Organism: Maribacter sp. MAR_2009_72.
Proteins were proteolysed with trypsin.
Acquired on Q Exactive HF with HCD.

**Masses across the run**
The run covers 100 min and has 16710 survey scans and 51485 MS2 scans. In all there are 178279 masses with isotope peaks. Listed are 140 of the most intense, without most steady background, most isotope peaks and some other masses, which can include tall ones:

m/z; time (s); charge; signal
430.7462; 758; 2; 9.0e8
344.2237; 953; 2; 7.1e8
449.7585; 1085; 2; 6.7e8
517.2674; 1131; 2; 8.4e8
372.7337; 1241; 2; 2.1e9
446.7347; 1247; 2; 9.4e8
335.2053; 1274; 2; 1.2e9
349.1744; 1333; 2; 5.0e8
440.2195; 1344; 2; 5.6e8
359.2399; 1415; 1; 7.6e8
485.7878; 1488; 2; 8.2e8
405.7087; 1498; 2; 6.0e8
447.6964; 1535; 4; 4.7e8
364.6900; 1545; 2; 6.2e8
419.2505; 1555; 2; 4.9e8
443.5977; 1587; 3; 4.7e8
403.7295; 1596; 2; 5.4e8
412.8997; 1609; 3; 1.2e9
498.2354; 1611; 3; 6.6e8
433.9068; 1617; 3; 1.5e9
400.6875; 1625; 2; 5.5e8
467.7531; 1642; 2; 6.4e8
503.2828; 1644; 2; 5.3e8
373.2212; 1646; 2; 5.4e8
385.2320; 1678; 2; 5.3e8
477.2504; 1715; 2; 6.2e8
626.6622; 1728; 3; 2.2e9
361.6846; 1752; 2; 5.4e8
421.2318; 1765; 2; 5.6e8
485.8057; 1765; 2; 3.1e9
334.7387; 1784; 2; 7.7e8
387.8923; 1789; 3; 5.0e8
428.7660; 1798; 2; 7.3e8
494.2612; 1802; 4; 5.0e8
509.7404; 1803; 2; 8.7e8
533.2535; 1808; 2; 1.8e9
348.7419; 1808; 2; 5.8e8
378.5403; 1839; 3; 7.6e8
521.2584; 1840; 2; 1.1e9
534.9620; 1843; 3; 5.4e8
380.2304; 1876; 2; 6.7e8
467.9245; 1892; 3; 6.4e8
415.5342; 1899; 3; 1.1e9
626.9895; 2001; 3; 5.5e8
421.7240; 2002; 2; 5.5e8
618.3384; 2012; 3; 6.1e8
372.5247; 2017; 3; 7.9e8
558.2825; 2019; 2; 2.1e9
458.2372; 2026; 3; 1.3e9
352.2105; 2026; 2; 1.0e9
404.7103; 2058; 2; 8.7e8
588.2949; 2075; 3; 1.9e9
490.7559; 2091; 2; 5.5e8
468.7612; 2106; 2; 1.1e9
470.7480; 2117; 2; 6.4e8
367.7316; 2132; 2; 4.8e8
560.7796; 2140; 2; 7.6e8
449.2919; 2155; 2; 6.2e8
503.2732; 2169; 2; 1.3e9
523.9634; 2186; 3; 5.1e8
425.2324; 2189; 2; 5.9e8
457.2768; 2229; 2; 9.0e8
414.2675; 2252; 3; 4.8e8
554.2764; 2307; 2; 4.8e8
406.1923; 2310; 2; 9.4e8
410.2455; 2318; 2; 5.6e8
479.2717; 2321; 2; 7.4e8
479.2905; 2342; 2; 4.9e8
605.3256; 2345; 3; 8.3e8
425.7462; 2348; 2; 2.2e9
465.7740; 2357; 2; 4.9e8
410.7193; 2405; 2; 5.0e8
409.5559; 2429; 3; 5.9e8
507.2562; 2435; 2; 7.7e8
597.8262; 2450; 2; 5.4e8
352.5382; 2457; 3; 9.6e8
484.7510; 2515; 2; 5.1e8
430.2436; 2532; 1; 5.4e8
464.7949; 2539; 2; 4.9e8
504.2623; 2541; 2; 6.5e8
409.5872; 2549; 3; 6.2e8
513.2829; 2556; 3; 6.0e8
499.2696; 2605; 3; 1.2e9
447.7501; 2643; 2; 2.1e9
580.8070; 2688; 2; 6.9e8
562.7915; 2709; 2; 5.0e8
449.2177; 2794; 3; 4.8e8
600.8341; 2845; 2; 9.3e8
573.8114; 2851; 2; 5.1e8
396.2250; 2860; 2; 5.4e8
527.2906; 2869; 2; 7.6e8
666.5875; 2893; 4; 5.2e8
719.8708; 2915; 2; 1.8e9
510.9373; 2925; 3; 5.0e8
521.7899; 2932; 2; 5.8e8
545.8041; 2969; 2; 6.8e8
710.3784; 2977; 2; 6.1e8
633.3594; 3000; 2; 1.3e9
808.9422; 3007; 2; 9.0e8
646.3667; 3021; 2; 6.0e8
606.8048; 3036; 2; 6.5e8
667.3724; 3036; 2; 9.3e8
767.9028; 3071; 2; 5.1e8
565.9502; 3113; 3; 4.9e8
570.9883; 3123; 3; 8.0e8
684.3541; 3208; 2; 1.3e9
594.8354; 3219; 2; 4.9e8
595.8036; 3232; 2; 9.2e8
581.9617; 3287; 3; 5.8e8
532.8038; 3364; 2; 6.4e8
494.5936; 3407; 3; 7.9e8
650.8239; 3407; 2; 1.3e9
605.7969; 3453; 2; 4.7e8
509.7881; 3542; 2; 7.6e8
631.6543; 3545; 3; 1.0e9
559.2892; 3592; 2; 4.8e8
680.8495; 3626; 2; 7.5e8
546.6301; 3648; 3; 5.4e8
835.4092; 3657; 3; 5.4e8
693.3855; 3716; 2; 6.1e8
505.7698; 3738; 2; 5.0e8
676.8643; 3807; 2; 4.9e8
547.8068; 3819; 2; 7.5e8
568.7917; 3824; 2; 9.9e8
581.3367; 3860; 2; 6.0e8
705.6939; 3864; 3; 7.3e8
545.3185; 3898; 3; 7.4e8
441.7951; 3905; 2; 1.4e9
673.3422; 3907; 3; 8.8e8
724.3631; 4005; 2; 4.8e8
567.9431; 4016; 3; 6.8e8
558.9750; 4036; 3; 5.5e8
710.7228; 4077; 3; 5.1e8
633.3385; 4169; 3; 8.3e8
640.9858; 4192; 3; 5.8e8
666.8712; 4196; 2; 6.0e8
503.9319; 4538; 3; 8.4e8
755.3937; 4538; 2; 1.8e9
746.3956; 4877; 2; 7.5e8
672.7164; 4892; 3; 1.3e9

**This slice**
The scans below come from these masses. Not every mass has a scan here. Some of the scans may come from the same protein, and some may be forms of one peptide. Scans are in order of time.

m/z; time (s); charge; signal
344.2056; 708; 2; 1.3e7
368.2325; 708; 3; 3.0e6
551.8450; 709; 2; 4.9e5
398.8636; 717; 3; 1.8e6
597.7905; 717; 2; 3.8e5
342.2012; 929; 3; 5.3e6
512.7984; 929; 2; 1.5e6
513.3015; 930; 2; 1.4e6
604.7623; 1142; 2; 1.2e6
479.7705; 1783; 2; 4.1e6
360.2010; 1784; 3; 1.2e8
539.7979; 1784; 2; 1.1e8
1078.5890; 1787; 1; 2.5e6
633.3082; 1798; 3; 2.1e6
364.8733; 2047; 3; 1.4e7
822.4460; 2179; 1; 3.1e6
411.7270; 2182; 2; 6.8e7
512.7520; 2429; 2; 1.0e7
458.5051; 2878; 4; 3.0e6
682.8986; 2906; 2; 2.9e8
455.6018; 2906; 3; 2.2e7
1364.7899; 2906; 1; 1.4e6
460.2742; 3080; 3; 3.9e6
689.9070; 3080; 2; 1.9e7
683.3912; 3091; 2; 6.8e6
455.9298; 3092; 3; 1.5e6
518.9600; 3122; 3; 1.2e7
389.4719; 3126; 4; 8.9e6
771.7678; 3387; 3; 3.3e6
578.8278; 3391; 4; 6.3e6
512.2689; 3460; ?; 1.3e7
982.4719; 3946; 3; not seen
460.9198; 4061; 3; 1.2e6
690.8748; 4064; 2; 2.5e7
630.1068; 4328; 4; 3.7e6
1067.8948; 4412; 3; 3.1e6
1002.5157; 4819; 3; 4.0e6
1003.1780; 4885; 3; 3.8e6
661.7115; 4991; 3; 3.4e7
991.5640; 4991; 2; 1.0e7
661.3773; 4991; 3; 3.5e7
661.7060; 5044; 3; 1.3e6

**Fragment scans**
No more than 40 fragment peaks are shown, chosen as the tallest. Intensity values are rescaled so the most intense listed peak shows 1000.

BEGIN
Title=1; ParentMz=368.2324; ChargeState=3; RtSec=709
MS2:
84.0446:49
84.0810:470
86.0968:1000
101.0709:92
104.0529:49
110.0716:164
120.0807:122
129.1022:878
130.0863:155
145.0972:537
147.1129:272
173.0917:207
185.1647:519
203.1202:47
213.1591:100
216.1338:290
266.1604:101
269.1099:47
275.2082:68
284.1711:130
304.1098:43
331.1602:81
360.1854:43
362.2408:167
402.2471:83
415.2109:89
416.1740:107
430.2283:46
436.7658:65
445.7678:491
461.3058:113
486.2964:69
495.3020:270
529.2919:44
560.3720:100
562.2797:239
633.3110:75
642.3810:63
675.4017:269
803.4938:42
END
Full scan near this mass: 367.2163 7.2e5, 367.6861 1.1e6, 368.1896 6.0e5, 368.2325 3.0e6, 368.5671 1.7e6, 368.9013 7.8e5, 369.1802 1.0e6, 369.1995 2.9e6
Fragment assignments: 84.0810 = immonium K-NH3 | 86.0968 = immonium L/I | 129.1022 = y(1)-H2O | 130.0863 = y(1)-NH3 | 147.1129 = y(1) | 185.1647 = a(2) | 213.1591 = b(2) | 216.1338 = internal SK | 275.2082 = y(2) | 331.1602 = internal SKD | 362.2408 = y(3) | 402.2471 = y(7)++ | 430.2283 = internal VSKD | 436.7658 = y(8)-H2O++ | 445.7678 = y(8)++ | 461.3058 = y(4) | 486.2964 = y(9)-H2O++ | 495.3020 = y(9)++ | 560.3720 = y(5) | 642.3810 = b(6) | 675.4017 = y(6) | 803.4938 = y(7)
Sequences that fit:
  LVSKDVVSKK	very strong

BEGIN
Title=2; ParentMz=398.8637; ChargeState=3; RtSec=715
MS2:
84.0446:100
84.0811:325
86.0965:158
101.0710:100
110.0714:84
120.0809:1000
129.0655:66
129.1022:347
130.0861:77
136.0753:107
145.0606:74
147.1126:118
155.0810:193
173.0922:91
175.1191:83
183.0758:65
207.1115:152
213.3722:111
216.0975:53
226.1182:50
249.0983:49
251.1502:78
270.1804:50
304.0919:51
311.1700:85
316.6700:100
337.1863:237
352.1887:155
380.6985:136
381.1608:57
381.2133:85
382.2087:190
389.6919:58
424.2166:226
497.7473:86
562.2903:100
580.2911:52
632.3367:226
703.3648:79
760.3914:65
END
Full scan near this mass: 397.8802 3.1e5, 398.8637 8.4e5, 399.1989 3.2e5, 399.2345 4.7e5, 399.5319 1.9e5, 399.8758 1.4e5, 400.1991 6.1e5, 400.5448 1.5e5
Fragment assignments: 84.0446 = immonium E-H2O | 84.0811 = immonium K-NH3 | 101.0710 = internal GA-CO | 120.0809 = immonium F | 129.0655 = internal GA | 129.1022 = y(1)-H2O | 130.0861 = y(1)-NH3 | 145.0606 = internal SG | 147.1126 = y(1) | 173.0922 = a(2) | 183.0758 = b(2)-H2O | 216.0975 = internal SGA | 316.6700 = y(6)++ | 352.1887 = y(7)++ | 380.6985 = y(8)++ | 424.2166 = y(9)++ | 497.7473 = y(10)++ | 632.3367 = y(6) | 703.3648 = y(7) | 760.3914 = y(8)
Sequences that fit:
  EAFSGAGGENKK	very strong
From: TM2 domain-containing membrane protein YozV (SAMN05192545_3048, A0ABY0UV34, Maribacter dokdonensis)

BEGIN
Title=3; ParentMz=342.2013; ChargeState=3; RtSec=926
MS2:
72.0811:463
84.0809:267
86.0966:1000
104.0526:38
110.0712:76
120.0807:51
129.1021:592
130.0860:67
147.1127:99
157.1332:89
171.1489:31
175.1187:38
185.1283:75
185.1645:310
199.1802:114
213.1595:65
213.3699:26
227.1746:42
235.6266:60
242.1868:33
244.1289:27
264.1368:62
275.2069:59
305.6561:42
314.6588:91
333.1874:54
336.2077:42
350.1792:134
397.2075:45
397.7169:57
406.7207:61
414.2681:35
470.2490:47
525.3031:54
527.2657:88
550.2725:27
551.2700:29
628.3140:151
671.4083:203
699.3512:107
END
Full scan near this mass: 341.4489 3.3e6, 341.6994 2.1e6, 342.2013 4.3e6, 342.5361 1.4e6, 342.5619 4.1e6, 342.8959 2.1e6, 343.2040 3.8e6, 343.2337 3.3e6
Fragment assignments: 72.0811 = immonium V | 86.0966 = immonium L/I | 110.0712 = immonium H | 157.1332 = internal LA-CO | 175.1187 = y(1) | 185.1283 = internal LA | 185.1645 = a(2) | 199.1802 = internal IL-CO | 213.1595 = b(2) | 227.1746 = internal IL | 235.6266 = y(4)++ | 264.1368 = y(5)++ | 305.6561 = y(6)-H2O++ | 314.6588 = y(6)++ | 333.1874 = y(3) | 350.1792 = y(7)++ | 397.7169 = y(8)-H2O++ | 406.7207 = y(8)++ | 470.2490 = y(4) | 527.2657 = y(5) | 628.3140 = y(6) | 699.3512 = y(7)
Sequences that fit:
  VILATGHSAR	very strong
From: FAD-dependent protein C-terminal domain-containing protein (SAMN05192545_0946, A0ABY0U7E8, Maribacter dokdonensis)

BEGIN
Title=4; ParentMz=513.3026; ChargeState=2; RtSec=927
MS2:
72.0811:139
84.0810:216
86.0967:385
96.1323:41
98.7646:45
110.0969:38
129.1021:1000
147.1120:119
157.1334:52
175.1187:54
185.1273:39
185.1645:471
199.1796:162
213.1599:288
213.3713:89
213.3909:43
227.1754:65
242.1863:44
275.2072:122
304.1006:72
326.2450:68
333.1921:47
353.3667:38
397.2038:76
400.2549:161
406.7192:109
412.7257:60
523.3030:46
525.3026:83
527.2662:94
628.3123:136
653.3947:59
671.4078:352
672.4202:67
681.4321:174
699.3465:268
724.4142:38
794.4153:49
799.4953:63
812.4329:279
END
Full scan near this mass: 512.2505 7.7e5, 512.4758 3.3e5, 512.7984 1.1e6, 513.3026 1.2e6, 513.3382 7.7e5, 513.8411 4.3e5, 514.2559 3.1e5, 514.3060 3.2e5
Fragment assignments: 72.0811 = immonium V | 86.0967 = immonium L/I | 157.1334 = internal LA-CO | 175.1187 = y(1) | 185.1273 = internal LA | 185.1645 = a(2) | 199.1796 = internal IL-CO | 213.1599 = b(2) | 227.1754 = internal IL | 326.2450 = b(3) | 333.1921 = y(3) | 406.7192 = y(8)++ | 527.2662 = y(5) | 628.3123 = y(6) | 699.3465 = y(7) | 794.4153 = y(8)-H2O | 812.4329 = y(8)
Sequences that fit:
  VILATGHSAR picked at isotope +1	very strong
From: FAD-dependent protein C-terminal domain-containing protein (SAMN05192545_0946, A0ABY0U7E8, Maribacter dokdonensis)

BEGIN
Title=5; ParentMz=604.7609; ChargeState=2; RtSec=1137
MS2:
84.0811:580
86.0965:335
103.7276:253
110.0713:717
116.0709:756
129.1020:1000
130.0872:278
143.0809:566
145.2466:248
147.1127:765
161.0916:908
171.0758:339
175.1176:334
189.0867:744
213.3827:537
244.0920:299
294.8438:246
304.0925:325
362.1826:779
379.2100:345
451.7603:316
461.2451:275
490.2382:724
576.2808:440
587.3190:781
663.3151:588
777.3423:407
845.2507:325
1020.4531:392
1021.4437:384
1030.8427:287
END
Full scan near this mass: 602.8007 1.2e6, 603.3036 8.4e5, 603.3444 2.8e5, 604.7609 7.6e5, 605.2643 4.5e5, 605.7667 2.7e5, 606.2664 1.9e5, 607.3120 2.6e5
Fragment assignments: 84.0811 = immonium K-NH3 | 129.1020 = y(1)-H2O | 130.0872 = y(1)-NH3 | 147.1127 = y(1) | 161.0916 = a(2) | 171.0758 = b(2)-H2O | 189.0867 = b(2) | 461.2451 = y(3) | 576.2808 = y(4) | 663.3151 = y(5) | 777.3423 = y(6) | 1020.4531 = y(8)
Sequences that fit:
  STDQNSDWQK	very strong

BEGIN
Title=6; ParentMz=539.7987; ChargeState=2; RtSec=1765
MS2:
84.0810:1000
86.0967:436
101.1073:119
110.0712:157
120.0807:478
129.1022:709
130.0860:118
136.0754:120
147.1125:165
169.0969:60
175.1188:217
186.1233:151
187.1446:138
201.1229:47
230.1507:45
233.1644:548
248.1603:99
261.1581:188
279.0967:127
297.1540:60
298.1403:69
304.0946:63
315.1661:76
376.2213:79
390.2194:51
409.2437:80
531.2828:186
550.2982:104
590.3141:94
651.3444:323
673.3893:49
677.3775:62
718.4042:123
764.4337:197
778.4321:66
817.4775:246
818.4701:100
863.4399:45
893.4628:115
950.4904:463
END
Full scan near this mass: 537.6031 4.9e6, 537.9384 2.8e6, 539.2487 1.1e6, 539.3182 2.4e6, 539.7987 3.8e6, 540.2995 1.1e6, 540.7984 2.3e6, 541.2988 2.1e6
Fragment assignments: 84.0810 = immonium K-NH3 | 86.0967 = immonium L/I | 101.1073 = a(1) | 120.0807 = immonium F | 169.0969 = b(2)-NH3 | 175.1188 = y(1) | 186.1233 = b(2) | 297.1540 = b(3)-H2O | 298.1403 = b(3)-NH3 | 315.1661 = b(3) | 531.2828 = parent-NH3++ | 550.2982 = y(4) | 651.3444 = y(5) | 764.4337 = y(6) | 893.4628 = y(7) | 950.4904 = y(8)
Sequences that fit:
  KGEITFVER	strong

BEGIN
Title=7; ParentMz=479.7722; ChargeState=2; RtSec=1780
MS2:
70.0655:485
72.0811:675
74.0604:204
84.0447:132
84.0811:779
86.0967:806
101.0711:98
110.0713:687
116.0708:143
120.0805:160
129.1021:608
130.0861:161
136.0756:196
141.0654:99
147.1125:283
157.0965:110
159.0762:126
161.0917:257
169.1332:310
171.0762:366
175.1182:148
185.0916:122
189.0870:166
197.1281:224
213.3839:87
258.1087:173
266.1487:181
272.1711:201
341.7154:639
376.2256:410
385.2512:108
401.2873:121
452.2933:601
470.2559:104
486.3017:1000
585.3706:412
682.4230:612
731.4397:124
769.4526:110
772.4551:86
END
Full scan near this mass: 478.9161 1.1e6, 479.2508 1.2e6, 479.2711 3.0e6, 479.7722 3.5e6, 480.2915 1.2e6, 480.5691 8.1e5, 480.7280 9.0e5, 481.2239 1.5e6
Fragment assignments: 70.0655 = immonium P | 72.0811 = immonium V | 74.0604 = a(1) | 86.0967 = immonium L/I | 157.0965 = internal SP-CO | 161.0917 = a(2) | 169.1332 = internal PV-CO | 171.0762 = b(2)-H2O | 175.1182 = y(1) | 185.0916 = internal SP | 189.0870 = b(2) | 197.1281 = internal PV | 258.1087 = b(3)-H2O | 272.1711 = y(2) | 341.7154 = y(6)++ | 376.2256 = y(7)-H2O++ | 385.2512 = y(3) | 486.3017 = y(4) | 585.3706 = y(5) | 682.4230 = y(6) | 769.4526 = y(7)
Sequences that fit:
  TSSPVTIPR picked at isotope +1	very strong
From: a variant or close relative of FAD-dependent protein C-terminal domain-containing protein (SAMN05192545_0946, A0ABY0U7E8, Maribacter dokdonensis)

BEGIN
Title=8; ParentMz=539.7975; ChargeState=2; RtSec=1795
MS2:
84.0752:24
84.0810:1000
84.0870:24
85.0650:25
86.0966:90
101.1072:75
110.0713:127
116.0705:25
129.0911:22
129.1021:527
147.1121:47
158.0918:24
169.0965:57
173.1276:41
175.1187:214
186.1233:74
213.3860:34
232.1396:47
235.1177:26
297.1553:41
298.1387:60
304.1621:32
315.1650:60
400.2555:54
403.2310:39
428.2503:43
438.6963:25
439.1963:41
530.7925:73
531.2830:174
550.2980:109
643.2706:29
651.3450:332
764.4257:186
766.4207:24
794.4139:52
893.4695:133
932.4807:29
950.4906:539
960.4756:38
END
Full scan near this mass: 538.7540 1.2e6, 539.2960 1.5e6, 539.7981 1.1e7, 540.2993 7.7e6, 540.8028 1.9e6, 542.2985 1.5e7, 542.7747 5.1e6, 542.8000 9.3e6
Same precursor as scan 6. The peaks in common include that scan's b(2), b(3), y(1), y(4), y(5), y(6), y(7) and y(8).
Fragment assignments: 84.0810 = immonium K-NH3 | 86.0966 = immonium L/I | 101.1072 = a(1) | 158.0918 = y(1)-NH3 | 169.0965 = b(2)-NH3 | 175.1187 = y(1) | 186.1233 = b(2) | 297.1553 = b(3)-H2O | 298.1387 = b(3)-NH3 | 304.1621 = y(2) | 315.1650 = b(3) | 400.2555 = a(4) | 403.2310 = y(3) | 428.2503 = b(4) | 530.7925 = parent-H2O++ | 531.2830 = parent-NH3++ | 550.2980 = y(4) | 651.3450 = y(5) | 764.4257 = y(6) | 893.4695 = y(7) | 932.4807 = y(8)-H2O | 950.4906 = y(8)
Sequences that fit:
  KGEITFVER	very strong

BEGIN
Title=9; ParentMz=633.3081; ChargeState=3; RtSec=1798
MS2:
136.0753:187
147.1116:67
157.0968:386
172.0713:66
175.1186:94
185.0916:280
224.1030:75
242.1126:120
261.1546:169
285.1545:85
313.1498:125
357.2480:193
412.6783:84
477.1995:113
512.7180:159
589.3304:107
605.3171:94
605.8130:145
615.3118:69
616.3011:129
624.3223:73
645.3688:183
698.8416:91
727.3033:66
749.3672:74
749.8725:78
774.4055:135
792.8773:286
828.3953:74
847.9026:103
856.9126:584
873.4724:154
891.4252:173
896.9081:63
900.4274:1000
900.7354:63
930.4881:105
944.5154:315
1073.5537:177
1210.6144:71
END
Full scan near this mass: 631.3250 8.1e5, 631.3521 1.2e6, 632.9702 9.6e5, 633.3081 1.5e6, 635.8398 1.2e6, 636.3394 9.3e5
Fragment assignments: 136.0753 = immonium Y | 175.1186 = y(1) | 412.6783 = b(7)++ | 477.1995 = b(8)++ | 512.7180 = b(9)++ | 873.4724 = y(8) | 944.5154 = y(9) | 1073.5537 = y(10)
Sequences that fit:
  MHGYYTAEANIVGVESR picked at isotope +1	very weak
From: FAD-dependent protein C-terminal domain-containing protein (SAMN05192545_0946, A0ABY0U7E8, Maribacter dokdonensis), if the peptide is right

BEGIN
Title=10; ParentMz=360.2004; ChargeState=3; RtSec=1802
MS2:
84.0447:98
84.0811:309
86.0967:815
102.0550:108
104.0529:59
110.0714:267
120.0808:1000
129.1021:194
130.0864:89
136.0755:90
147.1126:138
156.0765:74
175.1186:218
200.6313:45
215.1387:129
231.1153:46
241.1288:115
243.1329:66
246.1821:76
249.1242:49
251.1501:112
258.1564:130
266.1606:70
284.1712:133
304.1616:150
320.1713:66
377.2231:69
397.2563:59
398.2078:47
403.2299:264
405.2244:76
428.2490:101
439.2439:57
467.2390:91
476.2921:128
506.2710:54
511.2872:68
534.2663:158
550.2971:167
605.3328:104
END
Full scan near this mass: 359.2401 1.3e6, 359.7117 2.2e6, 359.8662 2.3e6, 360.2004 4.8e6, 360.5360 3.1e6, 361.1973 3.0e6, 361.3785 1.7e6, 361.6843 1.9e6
Same neutral mass as scan 8, at another charge and at about the same time. Recurring here: that scan's b(4), y(1), y(2), y(3) and y(4).
Fragment assignments: 84.0447 = immonium E-H2O | 84.0811 = immonium K-NH3 | 86.0967 = immonium L/I | 102.0550 = immonium E | 120.0808 = immonium F | 175.1186 = y(1) | 215.1387 = internal IT | 243.1329 = internal EI | 249.1242 = internal TF | 304.1616 = y(2) | 403.2299 = y(3) | 428.2490 = b(4) | 467.2390 = y(8)-NH3++ | 511.2872 = b(5)-H2O | 550.2971 = y(4)
Sequences that fit:
  KGEITFVER	strong

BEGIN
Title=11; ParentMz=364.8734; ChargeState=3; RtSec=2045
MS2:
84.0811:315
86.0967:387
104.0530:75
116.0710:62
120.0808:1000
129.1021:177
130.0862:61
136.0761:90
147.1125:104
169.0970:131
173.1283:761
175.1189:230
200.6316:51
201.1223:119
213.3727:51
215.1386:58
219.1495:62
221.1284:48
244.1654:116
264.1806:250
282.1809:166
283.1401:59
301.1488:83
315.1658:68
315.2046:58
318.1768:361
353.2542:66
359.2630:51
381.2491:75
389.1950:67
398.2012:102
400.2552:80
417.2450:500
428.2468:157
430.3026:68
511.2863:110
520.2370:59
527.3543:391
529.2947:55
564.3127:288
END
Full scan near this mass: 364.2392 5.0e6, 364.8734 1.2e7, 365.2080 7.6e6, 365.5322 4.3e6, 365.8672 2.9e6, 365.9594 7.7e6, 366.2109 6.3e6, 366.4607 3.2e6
Relative to scan 6, the neutral mass is about 14.02 Da heavier. Shared peaks include that scan's b(3) and y(1). Shifted by that mass: scan 6's y(4) to 564.3127.
Fragment assignments: 84.0811 = immonium K-NH3 | 86.0967 = immonium L/I | 120.0808 = immonium F | 169.0970 = b(2)-NH3 | 175.1189 = y(1) | 215.1386 = internal IT | 301.1488 = y(2)-NH3 | 315.1658 = b(3) | 318.1768 = y(2) | 400.2552 = a(4) | 417.2450 = y(3) | 428.2468 = b(4) | 511.2863 = b(5)-H2O | 529.2947 = b(5) | 564.3127 = y(4)
Sequences that fit:
  KGEITFVE(me)R	strong

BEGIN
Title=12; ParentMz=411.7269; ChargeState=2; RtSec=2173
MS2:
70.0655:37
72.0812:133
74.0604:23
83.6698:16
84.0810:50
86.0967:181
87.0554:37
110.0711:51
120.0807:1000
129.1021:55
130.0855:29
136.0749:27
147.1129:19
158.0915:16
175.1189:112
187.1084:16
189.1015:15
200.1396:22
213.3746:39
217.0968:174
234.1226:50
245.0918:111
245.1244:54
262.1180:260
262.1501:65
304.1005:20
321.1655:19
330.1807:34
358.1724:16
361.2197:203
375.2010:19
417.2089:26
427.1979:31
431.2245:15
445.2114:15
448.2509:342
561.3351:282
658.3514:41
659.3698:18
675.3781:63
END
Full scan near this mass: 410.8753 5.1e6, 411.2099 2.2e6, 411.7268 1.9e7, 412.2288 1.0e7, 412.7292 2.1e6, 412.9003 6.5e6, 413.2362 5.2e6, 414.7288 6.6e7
Fragment assignments: 72.0812 = immonium V | 86.0967 = immonium L/I | 87.0554 = immonium N | 120.0807 = immonium F | 158.0915 = y(1)-NH3 | 175.1189 = y(1) | 187.1084 = internal SV | 234.1226 = a(2) | 245.0918 = b(2)-NH3 | 245.1244 = y(2)-NH3 | 262.1180 = b(2) | 262.1501 = y(2) | 358.1724 = b(3)-NH3 | 361.2197 = y(3) | 375.2010 = b(3) | 431.2245 = y(4)-NH3 | 445.2114 = b(4)-NH3 | 448.2509 = y(4) | 561.3351 = y(5) | 658.3514 = y(6)-NH3 | 675.3781 = y(6)
Sequences that fit:
  FNLSVSR	very strong

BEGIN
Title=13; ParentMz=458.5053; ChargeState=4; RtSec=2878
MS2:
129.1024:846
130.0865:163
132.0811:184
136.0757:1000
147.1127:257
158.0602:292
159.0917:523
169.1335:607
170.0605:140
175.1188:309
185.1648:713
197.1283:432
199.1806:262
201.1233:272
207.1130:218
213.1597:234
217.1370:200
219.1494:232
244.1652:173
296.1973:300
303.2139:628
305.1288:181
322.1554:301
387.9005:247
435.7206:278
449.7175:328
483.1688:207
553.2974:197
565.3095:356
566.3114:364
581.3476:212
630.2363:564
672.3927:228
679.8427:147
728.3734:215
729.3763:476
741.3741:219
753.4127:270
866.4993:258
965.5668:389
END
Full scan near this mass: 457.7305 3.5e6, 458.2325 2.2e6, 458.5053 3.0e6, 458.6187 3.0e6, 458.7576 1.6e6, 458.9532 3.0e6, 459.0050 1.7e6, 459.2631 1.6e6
Fragment assignments: 129.1024 = y(1)-H2O | 130.0865 = y(1)-NH3 | 147.1127 = y(1) | 199.1806 = a(2) | 679.8427 = y(13)++ | 729.3763 = y(14)++ | 741.3741 = b(14)-H2O++
Sequences that fit:
  ILFVLTSHDSLGDTGKK	weak
Probably mixed in: VLPVVITVYKDK [z=3] - 213.1597 = b(2) | 553.2974 = y(4) | 753.4127 = y(6) | 866.4993 = y(7) | 965.5668 = y(8)

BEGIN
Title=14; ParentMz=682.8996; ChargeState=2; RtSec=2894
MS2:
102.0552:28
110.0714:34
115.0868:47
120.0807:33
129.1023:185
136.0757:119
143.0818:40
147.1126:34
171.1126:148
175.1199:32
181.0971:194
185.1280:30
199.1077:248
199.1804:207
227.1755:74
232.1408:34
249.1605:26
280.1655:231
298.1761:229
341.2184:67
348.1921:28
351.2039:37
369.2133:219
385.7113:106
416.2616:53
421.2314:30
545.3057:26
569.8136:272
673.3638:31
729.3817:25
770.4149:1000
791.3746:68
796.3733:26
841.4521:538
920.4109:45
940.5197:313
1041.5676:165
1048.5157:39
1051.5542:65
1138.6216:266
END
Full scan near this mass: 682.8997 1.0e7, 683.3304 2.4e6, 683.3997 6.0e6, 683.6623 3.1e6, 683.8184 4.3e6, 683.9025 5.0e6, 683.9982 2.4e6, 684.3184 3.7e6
Fragment assignments: 102.0552 = immonium E | 171.1126 = internal VA | 175.1199 = y(1) | 181.0971 = internal PT-H2O | 185.1280 = internal AL | 199.1077 = internal PT | 199.1804 = a(2) | 227.1755 = b(2) | 232.1408 = y(2) | 280.1655 = internal PTV-H2O | 298.1761 = internal PTV | 369.2133 = internal PTVA | 385.7113 = y(7)++ | 416.2616 = y(4) | 421.2314 = y(8)++ | 545.3057 = y(5) | 569.8136 = y(11)++ | 673.3638 = y(6) | 770.4149 = y(7) | 841.4521 = y(8) | 940.5197 = y(9) | 1041.5676 = y(10) | 1138.6216 = y(11)
Sequences that fit:
  LLPTVAPQEALGR	very strong

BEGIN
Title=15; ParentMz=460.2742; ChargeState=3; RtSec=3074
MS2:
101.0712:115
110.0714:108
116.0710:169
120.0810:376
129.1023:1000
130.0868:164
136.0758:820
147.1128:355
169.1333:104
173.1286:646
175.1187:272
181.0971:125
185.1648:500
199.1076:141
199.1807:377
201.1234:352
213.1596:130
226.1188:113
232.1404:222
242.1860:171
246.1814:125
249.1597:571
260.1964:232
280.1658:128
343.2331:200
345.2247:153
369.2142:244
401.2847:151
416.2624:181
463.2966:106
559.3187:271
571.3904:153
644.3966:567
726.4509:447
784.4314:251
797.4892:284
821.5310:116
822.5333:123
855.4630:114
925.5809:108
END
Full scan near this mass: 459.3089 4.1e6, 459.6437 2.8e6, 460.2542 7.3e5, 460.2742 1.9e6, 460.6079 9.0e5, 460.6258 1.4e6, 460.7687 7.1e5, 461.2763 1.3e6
Against scan 14, this peptide measures about 14.02 Da heavier. The peaks in common include that scan's y(1), y(2) and y(4). Shifted by that mass: that scan's y(5) to 559.3187, y(7) to 784.4314, y(8) to 855.4630.
Fragment assignments: 101.0712 = immonium Q | 175.1187 = y(1) | 199.1807 = a(2) | 232.1404 = y(2) | 280.1658 = y(5)++ | 345.2247 = y(3) | 416.2624 = y(4) | 559.3187 = y(5) | 784.4314 = y(7) | 855.4630 = y(8)
Sequences that fit:
  LLPTVAPQE(me)ALGR	strong

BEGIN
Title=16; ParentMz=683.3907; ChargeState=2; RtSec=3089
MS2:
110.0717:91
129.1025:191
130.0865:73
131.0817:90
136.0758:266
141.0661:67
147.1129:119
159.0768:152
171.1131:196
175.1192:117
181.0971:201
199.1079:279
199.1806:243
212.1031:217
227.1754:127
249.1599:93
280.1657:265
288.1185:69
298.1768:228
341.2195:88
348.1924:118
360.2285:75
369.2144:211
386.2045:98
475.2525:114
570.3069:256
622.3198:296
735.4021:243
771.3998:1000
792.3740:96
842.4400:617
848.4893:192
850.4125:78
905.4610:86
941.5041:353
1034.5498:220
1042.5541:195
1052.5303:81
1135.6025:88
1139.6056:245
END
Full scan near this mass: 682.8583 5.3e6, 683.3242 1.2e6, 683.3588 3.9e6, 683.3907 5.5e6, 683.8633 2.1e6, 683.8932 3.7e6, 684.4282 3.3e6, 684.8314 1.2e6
Relative to scan 14, the neutral mass is about 0.98 Da heavier. Recurring here: that scan's b(2) and y(1). Shifted by that mass, divided by the ion's charge: that scan's y(7) to 771.3998, y(7)++ to 386.2045, y(8) to 842.4400, y(9) to 941.5041, y(10) to 1042.5541.
Fragment assignments: 171.1131 = internal VA | 175.1192 = y(1) | 181.0971 = internal PT-H2O | 199.1079 = internal PT | 199.1806 = a(2) | 227.1754 = b(2) | 280.1657 = internal PTV-H2O | 298.1768 = internal PTV | 369.2144 = internal PTVA | 386.2045 = y(7)++ | 570.3069 = y(11)++ | 771.3998 = y(7) | 842.4400 = y(8) | 941.5041 = y(9) | 1042.5541 = y(10) | 1139.6056 = y(11)
Sequences that fit:
  LLPTVAPQ(deam)EALGR	strong

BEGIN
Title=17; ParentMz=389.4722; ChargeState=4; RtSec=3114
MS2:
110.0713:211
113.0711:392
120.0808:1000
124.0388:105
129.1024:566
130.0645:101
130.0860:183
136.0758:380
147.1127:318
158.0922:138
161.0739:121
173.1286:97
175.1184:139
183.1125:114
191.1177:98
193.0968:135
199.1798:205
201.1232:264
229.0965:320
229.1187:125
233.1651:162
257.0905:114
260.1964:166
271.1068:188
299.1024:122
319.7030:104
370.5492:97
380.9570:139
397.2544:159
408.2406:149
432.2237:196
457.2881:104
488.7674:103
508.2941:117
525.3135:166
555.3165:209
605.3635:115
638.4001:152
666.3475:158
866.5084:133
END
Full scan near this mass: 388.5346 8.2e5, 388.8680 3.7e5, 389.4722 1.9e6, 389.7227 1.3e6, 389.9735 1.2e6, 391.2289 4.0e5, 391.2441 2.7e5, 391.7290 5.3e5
Fragment assignments: 110.0713 = immonium H | 120.0808 = immonium F | 129.1024 = y(1)-H2O | 130.0860 = y(1)-NH3 | 147.1127 = y(1) | 158.0922 = a(2) | 201.1232 = internal LD-CO | 229.1187 = internal LD | 260.1964 = y(2) | 319.7030 = y(5)++ | 370.5492 = y(9)+++ | 397.2544 = y(3) | 408.2406 = y(10)+++ | 508.2941 = y(4)-NH3 | 525.3135 = y(4) | 555.3165 = y(9)++ | 638.4001 = y(5) | 866.5084 = y(7)
Sequences that fit:
  NAFLDKDLLQHLK	very strong

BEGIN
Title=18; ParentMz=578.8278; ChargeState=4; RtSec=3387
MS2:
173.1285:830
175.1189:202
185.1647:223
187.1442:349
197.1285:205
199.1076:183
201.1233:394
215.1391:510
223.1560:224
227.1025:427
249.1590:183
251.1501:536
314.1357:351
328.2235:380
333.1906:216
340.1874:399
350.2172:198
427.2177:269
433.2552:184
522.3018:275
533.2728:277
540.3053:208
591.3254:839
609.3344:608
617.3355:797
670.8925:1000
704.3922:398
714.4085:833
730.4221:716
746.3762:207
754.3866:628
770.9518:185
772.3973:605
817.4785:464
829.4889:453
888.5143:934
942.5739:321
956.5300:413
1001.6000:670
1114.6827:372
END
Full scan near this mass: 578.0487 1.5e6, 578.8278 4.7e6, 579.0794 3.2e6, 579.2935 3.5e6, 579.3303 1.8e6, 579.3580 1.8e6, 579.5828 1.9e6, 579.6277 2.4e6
Fragment assignments: 173.1285 = internal VT-CO | 199.1076 = internal PE-CO | 201.1233 = internal VT | 223.1560 = a(2) | 227.1025 = internal PE | 251.1501 = b(2) | 314.1357 = internal SPE | 340.1874 = internal PEL | 350.2172 = b(3) | 427.2177 = internal ISPE | 433.2552 = b(4)-H2O | 522.3018 = b(5) | 591.3254 = b(6)-H2O | 609.3344 = b(6) | 670.8925 = y(12)++ | 704.3922 = y(6) | 714.4085 = y(13)++ | 754.3866 = b(7)-H2O | 770.9518 = y(14)++ | 772.3973 = b(7) | 817.4785 = y(7) | 888.5143 = y(8) | 1001.6000 = y(9) | 1114.6827 = y(10)
Sequences that fit:
  HLVTASYISPELLALNESVKK	very strong

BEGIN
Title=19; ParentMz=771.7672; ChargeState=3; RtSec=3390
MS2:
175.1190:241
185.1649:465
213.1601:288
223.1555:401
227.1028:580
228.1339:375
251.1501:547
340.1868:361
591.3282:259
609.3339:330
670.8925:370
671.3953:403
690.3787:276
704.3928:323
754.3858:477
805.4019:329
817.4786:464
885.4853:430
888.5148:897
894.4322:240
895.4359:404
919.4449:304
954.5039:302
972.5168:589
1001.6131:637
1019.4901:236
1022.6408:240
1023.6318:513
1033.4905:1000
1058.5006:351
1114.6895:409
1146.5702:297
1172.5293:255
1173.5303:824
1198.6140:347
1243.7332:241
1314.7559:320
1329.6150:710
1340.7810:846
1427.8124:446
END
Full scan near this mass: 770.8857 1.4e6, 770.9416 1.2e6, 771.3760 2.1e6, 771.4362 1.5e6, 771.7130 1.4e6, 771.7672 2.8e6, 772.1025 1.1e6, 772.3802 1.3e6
Fragment assignments: 185.1649 = internal LV-CO | 213.1601 = internal LV | 223.1555 = a(2) | 227.1028 = internal PE | 228.1339 = internal LN | 251.1501 = b(2) | 340.1868 = internal PEL | 591.3282 = b(6)-H2O | 609.3339 = b(6) | 670.8925 = y(12)++ | 671.3953 = y(12)++ isotope | 704.3928 = y(6) | 754.3858 = b(7)-H2O | 817.4786 = y(7) | 885.4853 = b(8) | 888.5148 = y(8) | 954.5039 = b(9)-H2O | 972.5168 = b(9) | 1001.6131 = y(9) | 1114.6895 = y(10) | 1198.6140 = b(11) | 1243.7332 = y(11) | 1340.7810 = y(12) | 1427.8124 = y(13)
Sequences that fit:
  HLVTASYISPELLALNESVKK picked at isotope +1	very strong

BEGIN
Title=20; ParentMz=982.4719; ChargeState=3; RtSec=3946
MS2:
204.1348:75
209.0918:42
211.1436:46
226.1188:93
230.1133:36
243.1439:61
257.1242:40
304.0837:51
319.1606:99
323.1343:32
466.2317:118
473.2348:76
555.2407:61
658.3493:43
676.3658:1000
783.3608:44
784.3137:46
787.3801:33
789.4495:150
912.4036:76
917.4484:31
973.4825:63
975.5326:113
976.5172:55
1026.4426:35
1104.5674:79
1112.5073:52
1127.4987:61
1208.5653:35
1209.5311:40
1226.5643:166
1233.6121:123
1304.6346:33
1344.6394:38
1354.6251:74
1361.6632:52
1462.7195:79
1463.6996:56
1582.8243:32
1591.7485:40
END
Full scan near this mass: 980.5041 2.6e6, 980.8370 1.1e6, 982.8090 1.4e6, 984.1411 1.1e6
Fragment assignments: 204.1348 = y(2) | 211.1436 = internal IP | 226.1188 = b(2)-NH3 | 230.1133 = internal QT | 243.1439 = b(2) | 257.1242 = internal QQ | 319.1606 = y(3) | 466.2317 = y(4) | 555.2407 = b(10)-H2O++ | 658.3493 = y(6)-H2O | 676.3658 = y(6) | 783.3608 = b(7) | 787.3801 = y(13)-NH3++ | 789.4495 = y(7) | 912.4036 = b(8) | 975.5326 = y(8) | 1026.4426 = b(9) | 1104.5674 = y(9) | 1127.4987 = b(10) | 1208.5653 = b(11)-H2O | 1209.5311 = b(11)-NH3 | 1226.5643 = b(11) | 1233.6121 = y(10) | 1304.6346 = b(22)-H2O++ | 1344.6394 = y(11)-NH3 | 1354.6251 = b(12) | 1361.6632 = y(11) | 1462.7195 = y(12)
Sequences that fit:
  NKPEGQEENTVQQTQEEWIPLFDGK picked at isotope +1	strong

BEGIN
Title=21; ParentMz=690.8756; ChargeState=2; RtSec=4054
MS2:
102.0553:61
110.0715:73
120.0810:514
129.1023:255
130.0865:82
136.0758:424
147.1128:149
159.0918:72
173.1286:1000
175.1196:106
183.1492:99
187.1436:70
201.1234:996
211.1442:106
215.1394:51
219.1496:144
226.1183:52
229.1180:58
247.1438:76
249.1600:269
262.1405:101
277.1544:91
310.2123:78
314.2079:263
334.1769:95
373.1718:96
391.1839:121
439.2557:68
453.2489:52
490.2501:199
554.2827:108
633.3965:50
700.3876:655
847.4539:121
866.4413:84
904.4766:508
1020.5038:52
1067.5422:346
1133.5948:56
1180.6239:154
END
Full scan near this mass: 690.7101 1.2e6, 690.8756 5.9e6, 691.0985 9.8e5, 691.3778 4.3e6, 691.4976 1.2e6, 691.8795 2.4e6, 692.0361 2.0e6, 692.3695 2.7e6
Fragment assignments: 102.0553 = immonium E | 120.0810 = immonium F | 129.1023 = y(1)-H2O | 130.0865 = y(1)-NH3 | 136.0758 = immonium Y | 147.1128 = y(1) | 173.1286 = a(2) | 183.1492 = internal PI-CO | 201.1234 = b(2) | 211.1442 = internal PI | 229.1180 = internal VE | 249.1600 = internal LY-CO | 262.1405 = y(2) | 277.1544 = internal LY | 310.2123 = internal PIV | 314.2079 = b(3) | 334.1769 = internal LYG | 373.1718 = y(3)-H2O | 391.1839 = y(3) | 439.2557 = internal PIVE | 490.2501 = y(4) | 554.2827 = internal PIVED | 700.3876 = y(6) | 847.4539 = y(7) | 904.4766 = y(8) | 1067.5422 = y(9) | 1180.6239 = y(10)
Sequences that fit:
  SILYGFPIVEDK	very strong

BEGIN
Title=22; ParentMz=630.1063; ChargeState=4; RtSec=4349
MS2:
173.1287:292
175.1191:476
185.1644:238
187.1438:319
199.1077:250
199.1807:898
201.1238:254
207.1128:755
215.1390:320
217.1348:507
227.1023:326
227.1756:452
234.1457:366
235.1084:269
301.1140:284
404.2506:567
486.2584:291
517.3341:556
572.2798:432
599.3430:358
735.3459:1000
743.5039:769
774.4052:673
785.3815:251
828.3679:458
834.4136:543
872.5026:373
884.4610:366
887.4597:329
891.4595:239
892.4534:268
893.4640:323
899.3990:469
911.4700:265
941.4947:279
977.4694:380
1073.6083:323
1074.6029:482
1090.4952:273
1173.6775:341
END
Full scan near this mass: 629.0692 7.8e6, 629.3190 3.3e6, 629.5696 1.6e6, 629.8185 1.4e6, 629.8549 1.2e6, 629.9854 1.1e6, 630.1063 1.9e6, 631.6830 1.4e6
Fragment assignments: 215.1390 = a(2) | 234.1457 = y(2) | 404.2506 = y(4) | 486.2584 = b(4) | 517.3341 = y(5) | 599.3430 = b(5) | 743.5039 = y(7) | 774.4052 = b(13)++ | 887.4597 = b(15)++ | 1073.6083 = y(19)++
Sequences that fit:
  IEKDIPFFLKDSNPEILIGISK picked at isotope +1	strong

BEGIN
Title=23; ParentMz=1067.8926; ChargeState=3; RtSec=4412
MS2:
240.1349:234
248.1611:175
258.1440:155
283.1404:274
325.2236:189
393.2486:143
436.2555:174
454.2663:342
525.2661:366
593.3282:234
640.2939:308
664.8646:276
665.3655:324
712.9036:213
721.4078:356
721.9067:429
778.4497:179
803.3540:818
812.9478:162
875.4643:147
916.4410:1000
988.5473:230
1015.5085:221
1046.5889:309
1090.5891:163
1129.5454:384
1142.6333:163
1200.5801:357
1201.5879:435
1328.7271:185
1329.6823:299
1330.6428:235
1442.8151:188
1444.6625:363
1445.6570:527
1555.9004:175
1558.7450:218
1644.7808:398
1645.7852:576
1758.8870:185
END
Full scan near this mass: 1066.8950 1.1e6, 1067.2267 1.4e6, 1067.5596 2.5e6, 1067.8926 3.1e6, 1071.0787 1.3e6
Fragment assignments: 240.1349 = b(2)-H2O | 248.1611 = y(2) | 258.1440 = b(2) | 283.1404 = internal PAN | 325.2236 = internal KPV | 393.2486 = internal VPPV | 436.2555 = b(4)-H2O | 454.2663 = b(4) | 525.2661 = y(4) | 593.3282 = internal PPVVEA | 640.2939 = y(5) | 664.8646 = b(13)++ | 665.3655 = b(13)++ isotope | 721.4078 = b(14)++ | 721.9067 = b(14)++ isotope | 803.3540 = y(6) | 812.9478 = b(16)-NH3++ | 916.4410 = y(7) | 1015.5085 = y(8) | 1046.5889 = b(10) | 1129.5454 = y(9) | 1200.5801 = y(10) | 1201.5879 = y(10) isotope | 1328.7271 = b(13) | 1444.6625 = y(12) | 1445.6570 = y(12) isotope | 1644.7808 = y(14) | 1645.7852 = y(14) isotope
Sequences that fit:
  EKPVPPVVEAPANIISLDEANVIYDNYTK picked at isotope +3	very strong

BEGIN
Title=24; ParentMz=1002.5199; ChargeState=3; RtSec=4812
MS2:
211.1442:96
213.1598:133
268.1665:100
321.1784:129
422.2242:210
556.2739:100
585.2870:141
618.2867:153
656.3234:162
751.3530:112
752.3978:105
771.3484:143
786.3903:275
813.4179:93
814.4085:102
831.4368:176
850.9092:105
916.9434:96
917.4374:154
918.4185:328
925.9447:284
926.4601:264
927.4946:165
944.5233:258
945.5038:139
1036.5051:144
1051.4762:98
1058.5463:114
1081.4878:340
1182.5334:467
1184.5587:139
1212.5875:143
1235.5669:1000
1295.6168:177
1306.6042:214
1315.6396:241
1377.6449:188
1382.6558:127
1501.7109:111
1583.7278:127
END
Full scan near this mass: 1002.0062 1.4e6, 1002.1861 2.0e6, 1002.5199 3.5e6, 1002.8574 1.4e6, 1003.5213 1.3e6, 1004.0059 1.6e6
Fragment assignments: 211.1442 = internal IP | 213.1598 = b(2) | 268.1665 = internal GIP | 321.1784 = y(3) | 422.2242 = y(4) | 556.2739 = internal PGLSNS | 585.2870 = y(5) | 656.3234 = y(6) | 771.3484 = y(7) | 813.4179 = b(9)-H2O | 814.4085 = b(9)-NH3 | 831.4368 = b(9) | 916.9434 = y(17)-H2O++ | 917.4374 = y(17)-NH3++ | 918.4185 = y(8) | 925.9447 = y(17)++ | 927.4946 = b(10)-NH3 | 944.5233 = b(10) | 1081.4878 = y(9) | 1182.5334 = y(10) | 1295.6168 = y(11) | 1382.6558 = y(12) | 1583.7278 = y(14)
Sequences that fit:
  LVAFGATNGIPLPGLSNSLTYFDAYTSSK picked at isotope +1	very strong

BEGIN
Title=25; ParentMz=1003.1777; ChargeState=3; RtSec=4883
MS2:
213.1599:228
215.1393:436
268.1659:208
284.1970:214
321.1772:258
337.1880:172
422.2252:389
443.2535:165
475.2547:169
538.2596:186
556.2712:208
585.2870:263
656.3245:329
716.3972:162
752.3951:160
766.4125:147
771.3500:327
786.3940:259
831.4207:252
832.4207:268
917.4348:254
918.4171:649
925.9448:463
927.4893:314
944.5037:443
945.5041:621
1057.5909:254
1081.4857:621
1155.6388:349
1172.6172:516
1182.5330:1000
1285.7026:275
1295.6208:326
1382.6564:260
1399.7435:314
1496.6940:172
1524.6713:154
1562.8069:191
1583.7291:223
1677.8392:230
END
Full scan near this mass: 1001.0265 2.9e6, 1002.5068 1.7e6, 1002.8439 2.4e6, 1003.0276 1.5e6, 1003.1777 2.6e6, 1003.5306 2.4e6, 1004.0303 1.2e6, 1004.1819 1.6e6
Fragment assignments: 213.1599 = b(2) | 215.1393 = internal LT | 268.1659 = internal GIP | 284.1970 = b(3) | 321.1772 = y(3) | 422.2252 = y(4) | 556.2712 = internal PGLSNS | 585.2870 = y(5) | 656.3245 = y(6) | 771.3500 = y(7) | 832.4207 = b(9) | 917.4348 = y(17)-NH3++ | 918.4171 = y(8) | 925.9448 = y(17)++ | 927.4893 = b(10)-H2O | 945.5041 = b(10) | 1081.4857 = y(9) | 1155.6388 = b(12) | 1182.5330 = y(10) | 1295.6208 = y(11) | 1382.6564 = y(12) | 1496.6940 = y(13) | 1583.7291 = y(14)
Sequences that fit:
  LVAFGATN(deam)GIPLPGLSNSLTYFDAYTSSK picked at isotope +2	strong

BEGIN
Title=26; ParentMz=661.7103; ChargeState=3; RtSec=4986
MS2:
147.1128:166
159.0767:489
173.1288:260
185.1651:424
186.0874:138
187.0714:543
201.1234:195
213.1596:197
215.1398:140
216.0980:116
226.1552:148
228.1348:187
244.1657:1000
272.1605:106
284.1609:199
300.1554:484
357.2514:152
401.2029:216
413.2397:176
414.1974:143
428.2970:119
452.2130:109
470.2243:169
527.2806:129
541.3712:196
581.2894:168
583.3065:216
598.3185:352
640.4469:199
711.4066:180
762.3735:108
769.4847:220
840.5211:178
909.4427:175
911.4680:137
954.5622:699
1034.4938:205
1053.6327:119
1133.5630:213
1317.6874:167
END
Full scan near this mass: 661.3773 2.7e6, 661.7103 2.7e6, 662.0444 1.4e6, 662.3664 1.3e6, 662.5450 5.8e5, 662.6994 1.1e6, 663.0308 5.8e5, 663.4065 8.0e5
Fragment assignments: 147.1128 = y(1) | 159.0767 = a(2) | 173.1288 = internal SI-CO | 185.1651 = internal VI-CO | 186.0874 = internal NA | 187.0714 = b(2) | 201.1234 = internal SI | 213.1596 = internal VI | 215.1398 = internal LT | 216.0980 = internal NT | 226.1552 = y(2)-H2O | 228.1348 = internal LN | 244.1657 = y(2) | 272.1605 = a(3) | 300.1554 = b(3) | 357.2514 = y(3) | 401.2029 = b(4) | 413.2397 = internal AEVI | 414.1974 = internal VNAE | 470.2243 = b(5)-H2O | 541.3712 = y(5) | 583.3065 = b(6)-H2O | 769.4847 = y(7) | 840.5211 = y(8) | 954.5622 = y(9) | 1053.6327 = y(10)
Sequences that fit:
  DALTSILNTVNAEVIAIPK picked at isotope +1	very strong

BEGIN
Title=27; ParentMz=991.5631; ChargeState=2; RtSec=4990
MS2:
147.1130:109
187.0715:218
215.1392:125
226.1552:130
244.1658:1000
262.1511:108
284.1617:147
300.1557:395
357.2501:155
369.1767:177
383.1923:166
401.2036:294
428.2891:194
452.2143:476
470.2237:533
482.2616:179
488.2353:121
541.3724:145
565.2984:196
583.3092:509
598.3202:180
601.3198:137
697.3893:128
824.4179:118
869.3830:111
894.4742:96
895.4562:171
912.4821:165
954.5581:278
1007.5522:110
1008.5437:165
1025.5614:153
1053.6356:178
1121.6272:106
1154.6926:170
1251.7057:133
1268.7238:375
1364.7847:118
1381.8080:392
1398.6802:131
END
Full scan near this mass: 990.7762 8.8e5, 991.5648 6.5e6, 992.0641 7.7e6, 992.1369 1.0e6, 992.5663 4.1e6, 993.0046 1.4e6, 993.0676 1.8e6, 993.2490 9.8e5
Fragment assignments: 147.1130 = y(1) | 187.0715 = b(2) | 215.1392 = internal LT | 226.1552 = y(2)-H2O | 244.1658 = y(2) | 300.1557 = b(3) | 357.2501 = y(3) | 383.1923 = b(4)-H2O | 401.2036 = b(4) | 428.2891 = y(4) | 470.2237 = b(5)-H2O | 488.2353 = b(5) | 541.3724 = y(5) | 583.3092 = b(6)-H2O | 601.3198 = b(6) | 954.5581 = y(9) | 1053.6356 = y(10) | 1251.7057 = y(12)-NH3 | 1268.7238 = y(12) | 1364.7847 = y(13)-NH3 | 1381.8080 = y(13)
Sequences that fit:
  DALTSILNTVNAEVIAIPK	very strong

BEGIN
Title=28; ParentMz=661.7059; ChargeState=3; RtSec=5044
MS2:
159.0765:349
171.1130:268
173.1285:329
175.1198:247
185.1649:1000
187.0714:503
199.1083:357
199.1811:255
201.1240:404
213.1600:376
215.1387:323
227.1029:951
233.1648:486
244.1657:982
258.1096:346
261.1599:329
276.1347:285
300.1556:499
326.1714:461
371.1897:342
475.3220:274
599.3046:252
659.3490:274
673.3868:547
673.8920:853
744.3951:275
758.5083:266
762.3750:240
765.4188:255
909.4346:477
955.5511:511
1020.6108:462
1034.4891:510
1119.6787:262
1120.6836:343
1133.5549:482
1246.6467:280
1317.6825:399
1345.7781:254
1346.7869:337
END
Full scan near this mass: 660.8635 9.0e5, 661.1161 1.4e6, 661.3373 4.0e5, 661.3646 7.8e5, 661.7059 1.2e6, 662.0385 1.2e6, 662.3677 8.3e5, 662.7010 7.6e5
Fragment assignments: -
Sequences that fit: not identified

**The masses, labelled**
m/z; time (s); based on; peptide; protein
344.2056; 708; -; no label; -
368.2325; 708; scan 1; LVSKDVVSKK; -
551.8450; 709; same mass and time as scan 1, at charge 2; LVSKDVVSKK; -
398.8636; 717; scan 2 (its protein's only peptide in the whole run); EAFSGAGGENKK; TM2 domain-containing membrane protein YozV (A0ABY0UV34) (rests on one peptide)
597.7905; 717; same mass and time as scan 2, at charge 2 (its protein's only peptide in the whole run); EAFSGAGGENKK; TM2 domain-containing membrane protein YozV (A0ABY0UV34) (rests on one peptide)
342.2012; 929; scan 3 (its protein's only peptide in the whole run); VILATGHSAR; FAD-dependent protein C-terminal domain-containing protein (A0ABY0U7E8) (rests on one peptide)
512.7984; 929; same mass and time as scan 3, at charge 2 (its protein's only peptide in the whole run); VILATGHSAR; FAD-dependent protein C-terminal domain-containing protein (A0ABY0U7E8) (rests on one peptide)
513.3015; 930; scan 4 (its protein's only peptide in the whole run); VILATGHSAR picked at isotope +1; FAD-dependent protein C-terminal domain-containing protein (A0ABY0U7E8) (rests on one peptide)
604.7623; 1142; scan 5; STDQNSDWQK; -
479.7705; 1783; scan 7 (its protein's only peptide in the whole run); TSSPVTIPR picked at isotope +1; a variant or close relative of FAD-dependent protein C-terminal domain-containing protein (A0ABY0U7E8) (rests on one peptide)
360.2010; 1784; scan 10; KGEITFVER; -
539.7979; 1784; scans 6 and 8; KGEITFVER; -
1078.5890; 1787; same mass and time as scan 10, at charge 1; KGEITFVER; -
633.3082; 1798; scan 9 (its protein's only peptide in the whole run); MHGYYTAEANIVGVESR picked at isotope +1 (only a guess); FAD-dependent protein C-terminal domain-containing protein (A0ABY0U7E8), if the peptide is right (rests on one peptide)
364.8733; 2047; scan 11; KGEITFVE(me)R; -
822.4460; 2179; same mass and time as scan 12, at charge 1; FNLSVSR; -
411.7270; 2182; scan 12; FNLSVSR; -
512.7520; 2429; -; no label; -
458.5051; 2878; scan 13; ILFVLTSHDSLGDTGKK (uncertain); -
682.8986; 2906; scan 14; LLPTVAPQEALGR; -
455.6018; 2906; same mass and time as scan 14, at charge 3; LLPTVAPQEALGR; -
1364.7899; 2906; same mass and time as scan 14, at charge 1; LLPTVAPQEALGR; -
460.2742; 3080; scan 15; LLPTVAPQE(me)ALGR; -
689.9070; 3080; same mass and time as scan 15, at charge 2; LLPTVAPQE(me)ALGR; -
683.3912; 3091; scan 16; LLPTVAPQ(deam)EALGR; -
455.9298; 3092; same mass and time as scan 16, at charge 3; LLPTVAPQ(deam)EALGR; -
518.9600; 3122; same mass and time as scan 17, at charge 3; NAFLDKDLLQHLK; -
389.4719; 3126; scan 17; NAFLDKDLLQHLK; -
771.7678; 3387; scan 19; HLVTASYISPELLALNESVKK picked at isotope +1; -
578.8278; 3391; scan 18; HLVTASYISPELLALNESVKK; -
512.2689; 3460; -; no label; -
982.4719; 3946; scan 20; NKPEGQEENTVQQTQEEWIPLFDGK picked at isotope +1; -
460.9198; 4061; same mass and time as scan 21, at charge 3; SILYGFPIVEDK; -
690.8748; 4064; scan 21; SILYGFPIVEDK; -
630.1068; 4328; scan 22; IEKDIPFFLKDSNPEILIGISK picked at isotope +1; -
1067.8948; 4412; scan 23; EKPVPPVVEAPANIISLDEANVIYDNYTK picked at isotope +3; -
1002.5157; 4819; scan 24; LVAFGATNGIPLPGLSNSLTYFDAYTSSK picked at isotope +1; -
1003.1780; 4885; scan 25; LVAFGATN(deam)GIPLPGLSNSLTYFDAYTSSK picked at isotope +2; -
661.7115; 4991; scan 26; DALTSILNTVNAEVIAIPK picked at isotope +1; -
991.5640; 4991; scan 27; DALTSILNTVNAEVIAIPK; -
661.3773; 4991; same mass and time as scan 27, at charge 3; DALTSILNTVNAEVIAIPK; -
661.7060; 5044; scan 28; no label; -

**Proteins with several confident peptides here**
- Scans 3, 4 and 7: 2 peptides of FAD-dependent protein C-terminal domain-containing protein (SAMN05192545_0946, A0ABY0U7E8, Maribacter dokdonensis) or of its close relatives. Scan 9 may belong here too.